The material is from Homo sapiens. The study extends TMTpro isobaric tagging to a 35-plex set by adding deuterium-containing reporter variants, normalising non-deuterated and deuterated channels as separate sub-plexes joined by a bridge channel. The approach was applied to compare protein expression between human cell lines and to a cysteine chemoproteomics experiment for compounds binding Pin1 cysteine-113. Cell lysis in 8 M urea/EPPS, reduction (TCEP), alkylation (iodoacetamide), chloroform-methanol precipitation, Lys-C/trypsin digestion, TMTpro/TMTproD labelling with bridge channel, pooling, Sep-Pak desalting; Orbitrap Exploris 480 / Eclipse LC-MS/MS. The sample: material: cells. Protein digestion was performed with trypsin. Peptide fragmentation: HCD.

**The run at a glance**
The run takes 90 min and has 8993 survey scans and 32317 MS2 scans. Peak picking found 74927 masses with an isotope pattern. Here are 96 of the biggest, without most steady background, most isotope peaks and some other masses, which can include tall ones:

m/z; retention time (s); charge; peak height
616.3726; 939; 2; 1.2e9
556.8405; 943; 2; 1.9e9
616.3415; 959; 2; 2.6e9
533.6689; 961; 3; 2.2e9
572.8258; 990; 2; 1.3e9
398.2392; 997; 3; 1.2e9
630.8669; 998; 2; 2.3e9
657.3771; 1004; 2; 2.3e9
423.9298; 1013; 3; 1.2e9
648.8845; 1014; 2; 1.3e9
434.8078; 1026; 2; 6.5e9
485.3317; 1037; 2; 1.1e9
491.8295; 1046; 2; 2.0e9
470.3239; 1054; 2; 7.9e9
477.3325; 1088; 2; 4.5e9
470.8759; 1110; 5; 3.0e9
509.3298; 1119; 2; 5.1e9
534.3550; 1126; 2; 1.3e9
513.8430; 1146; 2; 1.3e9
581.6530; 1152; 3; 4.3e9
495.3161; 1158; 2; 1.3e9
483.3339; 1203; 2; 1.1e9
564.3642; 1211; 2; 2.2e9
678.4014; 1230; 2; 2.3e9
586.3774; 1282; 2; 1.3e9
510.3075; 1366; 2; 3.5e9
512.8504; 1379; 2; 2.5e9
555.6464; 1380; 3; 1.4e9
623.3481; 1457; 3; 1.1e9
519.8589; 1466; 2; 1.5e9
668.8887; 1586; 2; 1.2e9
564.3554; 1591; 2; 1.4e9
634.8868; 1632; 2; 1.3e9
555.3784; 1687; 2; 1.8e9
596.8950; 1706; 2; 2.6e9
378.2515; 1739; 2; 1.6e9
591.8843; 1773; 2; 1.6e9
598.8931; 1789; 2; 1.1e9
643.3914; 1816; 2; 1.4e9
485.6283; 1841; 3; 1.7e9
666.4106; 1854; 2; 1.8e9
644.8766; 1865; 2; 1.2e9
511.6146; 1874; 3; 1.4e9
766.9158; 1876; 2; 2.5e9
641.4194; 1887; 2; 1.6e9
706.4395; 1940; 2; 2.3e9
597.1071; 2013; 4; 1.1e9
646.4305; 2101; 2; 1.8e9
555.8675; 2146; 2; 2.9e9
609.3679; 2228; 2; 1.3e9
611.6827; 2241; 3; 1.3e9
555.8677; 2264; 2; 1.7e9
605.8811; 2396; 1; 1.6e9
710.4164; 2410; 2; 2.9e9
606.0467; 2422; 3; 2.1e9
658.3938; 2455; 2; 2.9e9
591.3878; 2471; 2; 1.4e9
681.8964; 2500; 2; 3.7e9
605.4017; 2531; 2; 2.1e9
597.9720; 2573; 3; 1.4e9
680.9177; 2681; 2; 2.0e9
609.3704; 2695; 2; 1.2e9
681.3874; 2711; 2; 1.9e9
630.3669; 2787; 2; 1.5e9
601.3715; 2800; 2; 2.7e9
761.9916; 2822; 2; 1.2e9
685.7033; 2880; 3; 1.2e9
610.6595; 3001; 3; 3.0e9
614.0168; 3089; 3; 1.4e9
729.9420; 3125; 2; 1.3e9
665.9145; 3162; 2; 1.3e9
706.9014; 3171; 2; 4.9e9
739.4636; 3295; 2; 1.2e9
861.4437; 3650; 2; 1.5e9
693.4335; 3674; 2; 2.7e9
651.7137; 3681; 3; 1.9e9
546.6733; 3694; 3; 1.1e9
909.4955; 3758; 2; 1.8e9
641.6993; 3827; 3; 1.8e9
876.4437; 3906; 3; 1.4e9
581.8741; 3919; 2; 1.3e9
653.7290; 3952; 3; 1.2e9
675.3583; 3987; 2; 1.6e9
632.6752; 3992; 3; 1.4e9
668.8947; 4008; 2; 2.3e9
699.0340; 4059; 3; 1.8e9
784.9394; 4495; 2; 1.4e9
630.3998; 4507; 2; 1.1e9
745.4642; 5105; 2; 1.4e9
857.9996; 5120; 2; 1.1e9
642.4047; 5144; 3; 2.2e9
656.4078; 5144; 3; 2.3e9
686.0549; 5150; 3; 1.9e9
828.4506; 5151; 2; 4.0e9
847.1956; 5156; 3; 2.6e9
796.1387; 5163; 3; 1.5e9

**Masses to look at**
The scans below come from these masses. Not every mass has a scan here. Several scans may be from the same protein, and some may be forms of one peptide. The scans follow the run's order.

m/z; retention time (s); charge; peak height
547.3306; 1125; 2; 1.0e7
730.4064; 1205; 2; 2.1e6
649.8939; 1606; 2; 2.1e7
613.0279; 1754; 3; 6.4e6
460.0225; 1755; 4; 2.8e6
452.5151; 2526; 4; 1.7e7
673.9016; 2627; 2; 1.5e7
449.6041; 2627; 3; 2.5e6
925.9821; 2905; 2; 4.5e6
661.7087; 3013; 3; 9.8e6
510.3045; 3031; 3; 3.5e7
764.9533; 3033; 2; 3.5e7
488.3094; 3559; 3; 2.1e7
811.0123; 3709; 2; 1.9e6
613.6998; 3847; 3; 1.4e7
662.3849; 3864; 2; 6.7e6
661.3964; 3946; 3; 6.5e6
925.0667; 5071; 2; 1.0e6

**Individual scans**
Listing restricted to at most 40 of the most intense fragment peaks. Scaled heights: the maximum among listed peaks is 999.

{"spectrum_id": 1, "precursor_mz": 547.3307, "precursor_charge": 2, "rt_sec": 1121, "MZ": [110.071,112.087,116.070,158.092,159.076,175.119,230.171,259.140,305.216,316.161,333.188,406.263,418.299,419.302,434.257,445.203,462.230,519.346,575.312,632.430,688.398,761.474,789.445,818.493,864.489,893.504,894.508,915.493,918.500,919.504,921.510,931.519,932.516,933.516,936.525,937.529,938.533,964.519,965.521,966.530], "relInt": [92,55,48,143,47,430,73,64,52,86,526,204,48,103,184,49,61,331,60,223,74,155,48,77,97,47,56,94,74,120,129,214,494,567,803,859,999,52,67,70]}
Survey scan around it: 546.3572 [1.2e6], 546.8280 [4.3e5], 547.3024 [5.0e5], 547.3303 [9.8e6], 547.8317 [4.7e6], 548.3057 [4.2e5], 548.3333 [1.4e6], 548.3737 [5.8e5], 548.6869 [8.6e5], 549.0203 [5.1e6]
Peak labels: 333.19 [y3] | 175.12 [y1] | 519.35 [b2] | 632.43 [b3] | 406.26 [b1] | 761.47 [b4] | 158.09 [y1-NH3] | 316.16 [y3-NH3] | 818.49 [b5] | 688.40 [y6] | 259.14 [y2-NH3] | 462.23 [y4] | 575.31 [y5] | 112.09 [R-NH3 immonium] | 305.22 [tag ion] | 445.20 [y4-NH3]
Matches:
1) (tmtpro)-TIIEGTR (confident)
Source protein: DNA polymerase alpha subunit B (POLA2, Q14181)

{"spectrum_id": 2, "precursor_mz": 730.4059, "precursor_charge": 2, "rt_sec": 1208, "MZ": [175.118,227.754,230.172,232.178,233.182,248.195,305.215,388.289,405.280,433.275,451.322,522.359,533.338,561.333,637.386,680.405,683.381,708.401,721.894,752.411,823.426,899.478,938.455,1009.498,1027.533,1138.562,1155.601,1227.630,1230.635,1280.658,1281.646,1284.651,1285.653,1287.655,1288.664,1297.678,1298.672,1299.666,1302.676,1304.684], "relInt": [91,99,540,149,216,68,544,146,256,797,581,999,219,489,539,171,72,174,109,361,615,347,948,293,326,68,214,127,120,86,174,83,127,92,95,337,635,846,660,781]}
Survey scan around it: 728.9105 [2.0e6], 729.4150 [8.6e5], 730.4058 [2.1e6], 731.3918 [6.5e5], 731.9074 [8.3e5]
Peak labels: 522.36 [y2] | 938.46 [b5] | 433.28 [b1] | 823.43 [b4] | 451.32 [y1] | 305.22 [tag ion] | 637.39 [y3] | 561.33 [b2] | 752.41 [y4] | 899.48 [y5] | 1027.53 [y6] | 1009.50 [b6] | 405.28 [a1] | 533.34 [a2] | 708.40 [b3] | 680.41 [a3] | 721.89 [prec-NH3++]
Matches:
1) (tmtpro)-QQFDDAK(tmtpro) (confident)
Source protein: PH-interacting protein (PHIP, Q8WWQ0)

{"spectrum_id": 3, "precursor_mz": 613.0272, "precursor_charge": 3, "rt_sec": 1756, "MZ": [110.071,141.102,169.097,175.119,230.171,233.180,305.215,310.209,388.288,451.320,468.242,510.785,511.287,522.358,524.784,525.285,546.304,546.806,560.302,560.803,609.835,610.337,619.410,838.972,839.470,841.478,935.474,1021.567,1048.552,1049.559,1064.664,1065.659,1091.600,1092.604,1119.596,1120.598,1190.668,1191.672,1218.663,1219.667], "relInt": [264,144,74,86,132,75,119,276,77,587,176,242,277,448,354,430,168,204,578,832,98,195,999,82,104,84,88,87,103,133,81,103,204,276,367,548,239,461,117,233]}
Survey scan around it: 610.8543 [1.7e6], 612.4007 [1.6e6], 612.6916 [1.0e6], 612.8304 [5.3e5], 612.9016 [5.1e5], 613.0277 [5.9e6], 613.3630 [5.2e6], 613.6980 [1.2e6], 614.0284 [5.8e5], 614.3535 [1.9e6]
Peak labels: 619.41 [y3] | 451.32 [y1] | 560.30 [b7++] | 522.36 [y2] | 525.29 [b6++ 13C] | 1119.60 [b7] | 524.78 [b6++] | 1092.60 [a7 13C] | 310.21 [y3++] | 1190.67 [a8] | 1091.60 [a7] | 468.24 [b5++] | 141.10 [PA-CO internal] | 1049.56 [b6 13C] | 305.22 [tag ion] | 1218.66 [b8] | 1048.55 [b6] | 609.84 [b8++] | 935.47 [b5] | 169.10 [PA internal]
Matches:
1) (tmtpro)-REEESLAVPAK(tmtpro) (confident)
Source protein: Uncharacterized protein C19orf47 (C19orf47, Q8N9M1)

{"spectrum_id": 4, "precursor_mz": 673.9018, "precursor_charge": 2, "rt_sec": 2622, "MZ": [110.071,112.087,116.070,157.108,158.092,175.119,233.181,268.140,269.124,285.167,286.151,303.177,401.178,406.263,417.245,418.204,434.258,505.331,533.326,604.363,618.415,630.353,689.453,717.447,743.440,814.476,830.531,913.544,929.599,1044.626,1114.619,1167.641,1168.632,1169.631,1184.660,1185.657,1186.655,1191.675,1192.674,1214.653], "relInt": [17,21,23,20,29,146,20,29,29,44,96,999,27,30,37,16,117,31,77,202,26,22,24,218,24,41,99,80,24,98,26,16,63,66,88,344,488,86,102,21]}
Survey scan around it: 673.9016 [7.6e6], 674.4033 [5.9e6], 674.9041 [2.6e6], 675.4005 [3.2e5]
Peak labels: 303.18 [y2] | 717.45 [b4] | 604.36 [b3] | 175.12 [y1] | 434.26 [b1] | 830.53 [b5] | 1044.63 [b7] | 286.15 [y2-NH3] | 913.54 [y8] | 533.33 [b2] | 285.17 [y2-H2O] | 814.48 [y7] | 505.33 [a2] | 406.26 [a1] | 158.09 [y1-NH3] | 401.18 [y3-NH3] | 743.44 [y6] | 929.60 [b6] | 689.45 [a4] | 630.35 [y5] | 112.09 [R-NH3 immonium] | 157.11 [y1-H2O] | 418.20 [y3]
Matches:
1) (tmtpro)-EVAIIVDQR (confident)
Source protein: D-glutamate cyclase, mitochondrial (DGLUCY, Q7Z3D6)

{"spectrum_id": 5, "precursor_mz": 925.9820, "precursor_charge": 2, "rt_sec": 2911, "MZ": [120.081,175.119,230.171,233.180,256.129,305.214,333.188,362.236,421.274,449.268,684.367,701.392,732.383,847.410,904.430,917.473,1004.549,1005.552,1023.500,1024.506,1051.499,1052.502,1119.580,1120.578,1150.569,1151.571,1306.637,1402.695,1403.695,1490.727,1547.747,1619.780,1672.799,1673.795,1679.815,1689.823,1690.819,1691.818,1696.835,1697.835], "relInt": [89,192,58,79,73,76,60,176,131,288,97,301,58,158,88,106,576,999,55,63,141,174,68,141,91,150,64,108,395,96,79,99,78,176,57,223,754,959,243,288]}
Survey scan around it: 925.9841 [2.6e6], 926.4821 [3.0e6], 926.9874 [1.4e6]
Peak labels: 1004.55 [y10] | 701.39 [y7] | 449.27 [b2] | 175.12 [y1] | 362.24 [b1] | 1052.50 [b8 13C] | 847.41 [b6] | 1051.50 [b8] | 421.27 [a2] | 1402.70 [y14] | 917.47 [prec-NH3++] | 684.37 [y7-NH3] | 1150.57 [b9] | 120.08 [F immonium] | 904.43 [b7] | 305.21 [tag ion] | 256.13 [PSA internal] | 1119.58 [y11] | 1024.51 [a8 13C] | 333.19 [y3] | 732.38 [b5] | 1023.50 [a8]
Matches:
1) (tmtpro)-GSPGEDGFVPSALGTR (confident)
Source protein: EEF1A lysine methyltransferase 2 (EEF1AKMT2, Q5JPI9)

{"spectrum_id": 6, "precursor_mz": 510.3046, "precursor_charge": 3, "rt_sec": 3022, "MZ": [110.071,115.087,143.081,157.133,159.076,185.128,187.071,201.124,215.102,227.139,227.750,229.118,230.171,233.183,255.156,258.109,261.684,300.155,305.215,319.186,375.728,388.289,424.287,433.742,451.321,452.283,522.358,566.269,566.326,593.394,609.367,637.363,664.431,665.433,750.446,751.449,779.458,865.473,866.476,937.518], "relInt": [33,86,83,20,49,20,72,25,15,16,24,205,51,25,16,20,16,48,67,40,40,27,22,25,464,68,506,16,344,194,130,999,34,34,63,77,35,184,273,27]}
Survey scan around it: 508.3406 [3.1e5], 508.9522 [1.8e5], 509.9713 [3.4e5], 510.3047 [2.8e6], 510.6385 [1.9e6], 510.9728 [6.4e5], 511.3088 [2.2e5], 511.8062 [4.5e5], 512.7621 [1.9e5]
Peak labels: 637.36 [b4] | 522.36 [y2] | 451.32 [y1] | 566.33 [b3] | 229.12 [LD internal] | 593.39 [y3] | 865.47 [b6] | 609.37 [a4] | 115.09 [AA-CO internal] | 143.08 [AA internal] | 187.07 [DA internal] | 452.28 [b1] | 305.22 [tag ion] | 750.45 [b5] | 159.08 [DA-CO internal] | 300.16 [ALD internal] | 779.46 [y5] | 664.43 [y4] | 201.12 [LD-CO internal] | 424.29 [a1] | 258.11 [DAA internal] | 157.13 [AL-CO internal] | 185.13 [AL internal] | 261.68 [y2++]
Matches:
1) (tmtpro)-FGGALDAAAK(tmtpro) (confident)
Source protein: ATP-citrate synthase (ACLY, P53396)

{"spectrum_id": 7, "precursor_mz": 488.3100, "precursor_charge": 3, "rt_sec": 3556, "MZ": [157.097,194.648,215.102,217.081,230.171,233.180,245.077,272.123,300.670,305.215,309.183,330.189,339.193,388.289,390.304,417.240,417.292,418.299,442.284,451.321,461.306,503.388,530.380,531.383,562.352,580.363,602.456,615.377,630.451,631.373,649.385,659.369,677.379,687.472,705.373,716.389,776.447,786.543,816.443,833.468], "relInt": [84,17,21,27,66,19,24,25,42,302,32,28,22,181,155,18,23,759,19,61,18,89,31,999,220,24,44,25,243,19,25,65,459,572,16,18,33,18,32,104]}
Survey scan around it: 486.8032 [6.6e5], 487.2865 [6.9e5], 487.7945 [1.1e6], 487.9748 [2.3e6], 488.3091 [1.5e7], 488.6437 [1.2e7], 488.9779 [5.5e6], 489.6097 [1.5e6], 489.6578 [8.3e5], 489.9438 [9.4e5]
Peak labels: 531.38 [b2] | 418.30 [b1] | 687.47 [b4] | 677.38 [y3] | 305.22 [tag ion] | 630.45 [b3] | 562.35 [y2-H2O] | 390.30 [a1] | 833.47 [y5] | 503.39 [a2] | 157.10 [VG internal] | 659.37 [y3-H2O] | 451.32 [y1] | 602.46 [a3] | 776.45 [y4] | 816.44 [y5-NH3] | 330.19 [y3-H2O++] | 580.36 [y2] | 339.19 [y3++] | 417.24 [y5++] | 786.54 [b5]
Matches:
1) (tmtpro)-LLVGVD(-h2o)EK(tmtpro) (fairly confident)
2) (tmtpro)-LLVGVDE(-h2o)K(tmtpro) (doubtful)
Source protein: ATP-citrate synthase (ACLY, P53396)

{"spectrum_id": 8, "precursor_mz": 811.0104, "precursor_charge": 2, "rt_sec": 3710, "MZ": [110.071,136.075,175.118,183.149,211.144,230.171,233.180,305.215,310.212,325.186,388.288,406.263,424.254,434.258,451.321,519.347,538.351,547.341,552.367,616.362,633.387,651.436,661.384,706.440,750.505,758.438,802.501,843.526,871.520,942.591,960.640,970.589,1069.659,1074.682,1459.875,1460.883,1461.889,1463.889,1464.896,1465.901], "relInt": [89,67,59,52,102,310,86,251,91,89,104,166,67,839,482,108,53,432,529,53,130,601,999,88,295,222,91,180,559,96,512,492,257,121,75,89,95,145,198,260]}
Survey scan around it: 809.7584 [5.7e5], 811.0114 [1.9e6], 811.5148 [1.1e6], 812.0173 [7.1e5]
Peak labels: 661.38 [b3] | 434.26 [b1] | 651.44 [y3] | 871.52 [b5] | 552.37 [y2] | 960.64 [y6] | 970.59 [b6] | 451.32 [y1] | 547.34 [b2] | 750.51 [y4] | 1069.66 [b7] | 305.22 [tag ion] | 758.44 [b4] | 843.53 [a5] | 406.26 [a1] | 633.39 [a3] | 1074.68 [y7] | 519.35 [a2] | 211.14 [PL internal] | 942.59 [a6] | 802.50 [prec-NH3++] | 310.21 [PLV internal] | 325.19 [INP internal] | 424.25 [NPLV internal] | 183.15 [PL-CO internal]
Matches:
1) (tmtpro)-EINPLVVTK(tmtpro) (confident)
Source protein: ATP-citrate synthase (ACLY, P53396)

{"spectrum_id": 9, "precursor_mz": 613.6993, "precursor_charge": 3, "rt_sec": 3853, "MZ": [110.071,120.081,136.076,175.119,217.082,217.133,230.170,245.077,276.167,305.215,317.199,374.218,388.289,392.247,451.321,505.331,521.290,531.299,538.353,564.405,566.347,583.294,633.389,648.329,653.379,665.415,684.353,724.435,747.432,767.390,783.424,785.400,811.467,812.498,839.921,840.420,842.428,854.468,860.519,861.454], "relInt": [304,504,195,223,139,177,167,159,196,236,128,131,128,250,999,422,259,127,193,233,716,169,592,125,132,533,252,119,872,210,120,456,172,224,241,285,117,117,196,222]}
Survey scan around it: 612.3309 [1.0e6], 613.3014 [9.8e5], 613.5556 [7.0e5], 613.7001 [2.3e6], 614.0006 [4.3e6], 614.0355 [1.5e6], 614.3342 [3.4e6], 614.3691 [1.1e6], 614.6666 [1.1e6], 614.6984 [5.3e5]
Peak labels: 451.32 [y1] | 747.43 [b4] | 566.35 [y2] | 633.39 [b3] | 665.42 [y3] | 505.33 [b2] | 392.25 [b1] | 305.22 [tag ion] | 860.52 [b5]
Matches:
1) (tmtpro)-SIQNLNSLVDK(tmtpro) (confident)
Source protein: Protection of telomeres protein 1 (POT1, Q9NUX5)

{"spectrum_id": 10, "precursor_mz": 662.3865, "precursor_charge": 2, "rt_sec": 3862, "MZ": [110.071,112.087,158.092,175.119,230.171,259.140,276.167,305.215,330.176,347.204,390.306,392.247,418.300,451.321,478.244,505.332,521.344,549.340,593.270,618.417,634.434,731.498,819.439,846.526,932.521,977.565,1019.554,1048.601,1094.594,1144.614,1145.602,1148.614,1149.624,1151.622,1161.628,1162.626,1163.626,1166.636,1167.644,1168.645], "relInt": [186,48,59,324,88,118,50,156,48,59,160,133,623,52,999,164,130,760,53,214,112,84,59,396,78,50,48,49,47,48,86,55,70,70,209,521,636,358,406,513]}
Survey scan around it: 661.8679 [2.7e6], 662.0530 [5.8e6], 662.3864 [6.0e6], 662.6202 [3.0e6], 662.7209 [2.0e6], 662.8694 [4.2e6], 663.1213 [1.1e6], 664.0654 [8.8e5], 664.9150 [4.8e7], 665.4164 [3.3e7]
Peak labels: 478.24 [y4] | 846.53 [b5] | 175.12 [y1] | 618.42 [b3] | 505.33 [b2] | 305.22 [tag ion] | 392.25 [b1] | 259.14 [y2-NH3] | 731.50 [b4] | 932.52 [y8] | 347.20 [y3] | 819.44 [y7] | 158.09 [y1-NH3] | 593.27 [y5] | 977.57 [b6] | 276.17 [y2] | 1048.60 [b7] | 330.18 [y3-NH3] | 112.09 [R-NH3 immonium]
Matches:
1) (tmtpro)-SILLDMATR (confident)
Source protein: PH-interacting protein (PHIP, Q8WWQ0) (or a close relative)

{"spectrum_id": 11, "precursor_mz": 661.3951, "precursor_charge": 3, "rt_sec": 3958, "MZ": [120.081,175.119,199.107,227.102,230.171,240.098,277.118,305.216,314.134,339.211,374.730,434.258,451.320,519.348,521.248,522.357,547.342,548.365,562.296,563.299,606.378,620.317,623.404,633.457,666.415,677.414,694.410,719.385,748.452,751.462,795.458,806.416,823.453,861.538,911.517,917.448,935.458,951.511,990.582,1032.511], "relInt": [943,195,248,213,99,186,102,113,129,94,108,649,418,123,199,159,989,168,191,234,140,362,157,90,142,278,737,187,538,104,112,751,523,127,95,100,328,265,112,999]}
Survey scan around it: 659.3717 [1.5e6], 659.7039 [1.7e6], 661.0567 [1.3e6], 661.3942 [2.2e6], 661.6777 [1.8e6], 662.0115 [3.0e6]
Peak labels: 748.45 [b5] | 451.32 [y1] | 677.41 [b4] | 522.36 [y2] | 623.40 [y3] | 606.38 [b3] | 861.54 [b6] | 305.22 [tag ion] | 990.58 [b7] | 751.46 [y4]
Matches:
1) (tmtpro)-TSLAALEQIQTAK(tmtpro) (confident)
Source protein: GRIP1-associated protein 1 (GRIPAP1, Q4V328)
Further peaks fit a co-eluting peptide: (tmtpro)-EIFEQPESVVNTMR, 3+, precursor 661.68. Ions: 175.12 [y1] | 521.25 [y4] | 547.34 [b2] | 620.32 [y5] | 694.41 [b3] | 719.39 [y6] | 806.42 [y7] | 823.45 [b4] | 935.46 [y8] | 951.51 [b5] | 1032.51 [y9]

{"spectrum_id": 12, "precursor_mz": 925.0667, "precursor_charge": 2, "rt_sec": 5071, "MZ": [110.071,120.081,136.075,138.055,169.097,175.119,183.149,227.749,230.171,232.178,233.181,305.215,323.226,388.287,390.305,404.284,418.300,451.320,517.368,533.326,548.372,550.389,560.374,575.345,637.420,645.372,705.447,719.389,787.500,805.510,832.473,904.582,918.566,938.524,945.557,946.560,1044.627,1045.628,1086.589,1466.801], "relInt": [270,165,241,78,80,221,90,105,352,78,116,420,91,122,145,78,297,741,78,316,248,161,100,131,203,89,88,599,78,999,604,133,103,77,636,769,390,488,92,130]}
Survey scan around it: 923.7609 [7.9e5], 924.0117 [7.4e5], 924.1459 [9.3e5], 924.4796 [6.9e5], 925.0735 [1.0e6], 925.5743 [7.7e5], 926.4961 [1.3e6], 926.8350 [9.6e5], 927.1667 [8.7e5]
Peak labels: 805.51 [y5] | 451.32 [y1] | 945.56 [b6] | 832.47 [b5] | 719.39 [b4] | 1045.63 [b7 13C] | 305.22 [tag ion] | 1044.63 [b7] | 533.33 [b2] | 418.30 [b1] | 637.42 [y3] | 550.39 [y2] | 390.31 [a1] | 904.58 [y6] | 169.10 [PA internal] | 787.50 [y5-H2O]
Matches:
1) (tmtpro)-LDADLLVPASVK(tmtpro) (confident)
Source protein: PH-interacting protein (PHIP, Q8WWQ0)

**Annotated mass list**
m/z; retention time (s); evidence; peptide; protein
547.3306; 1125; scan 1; (tmtpro)-TIIEGTR; POLA2
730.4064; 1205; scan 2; (tmtpro)-QQFDDAK(tmtpro); PHIP
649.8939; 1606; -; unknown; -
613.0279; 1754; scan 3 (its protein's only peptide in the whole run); (tmtpro)-REEESLAVPAK(tmtpro); C19orf47 (rests on one peptide)
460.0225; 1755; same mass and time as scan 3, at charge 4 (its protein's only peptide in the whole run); (tmtpro)-REEESLAVPAK(tmtpro); C19orf47 (rests on one peptide)
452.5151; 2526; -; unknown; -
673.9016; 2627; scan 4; (tmtpro)-EVAIIVDQR; DGLUCY
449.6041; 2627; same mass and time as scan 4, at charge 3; (tmtpro)-EVAIIVDQR; DGLUCY
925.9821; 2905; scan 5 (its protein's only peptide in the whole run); (tmtpro)-GSPGEDGFVPSALGTR; EEF1AKMT2 (rests on one peptide)
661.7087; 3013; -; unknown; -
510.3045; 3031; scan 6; (tmtpro)-FGGALDAAAK(tmtpro); ACLY
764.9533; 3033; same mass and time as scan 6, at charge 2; (tmtpro)-FGGALDAAAK(tmtpro); ACLY
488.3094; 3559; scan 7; (tmtpro)-LLVGVD(-h2o)EK(tmtpro) (site uncertain); ACLY
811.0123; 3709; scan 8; (tmtpro)-EINPLVVTK(tmtpro); ACLY
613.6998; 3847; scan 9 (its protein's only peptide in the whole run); (tmtpro)-SIQNLNSLVDK(tmtpro); POT1 (rests on one peptide)
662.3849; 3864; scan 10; (tmtpro)-SILLDMATR; PHIP (or a close relative)
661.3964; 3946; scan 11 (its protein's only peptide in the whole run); (tmtpro)-TSLAALEQIQTAK(tmtpro); GRIPAP1 (rests on one peptide)
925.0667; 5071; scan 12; (tmtpro)-LDADLLVPASVK(tmtpro); PHIP

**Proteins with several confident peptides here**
- Scans 2, 10 and 12: 3 peptides of PH-interacting protein (PHIP, Q8WWQ0). These scans cover residues 401-409, 1056-1062 and 1725-1736 of its 1821 residues. 1 of the peptides could also come from a close relative.
- Scans 6, 7 and 8: 3 peptides of ATP-citrate synthase (ACLY, P53396). These scans cover residues 152-159, 201-209 and 935-944 of its 1101 residues.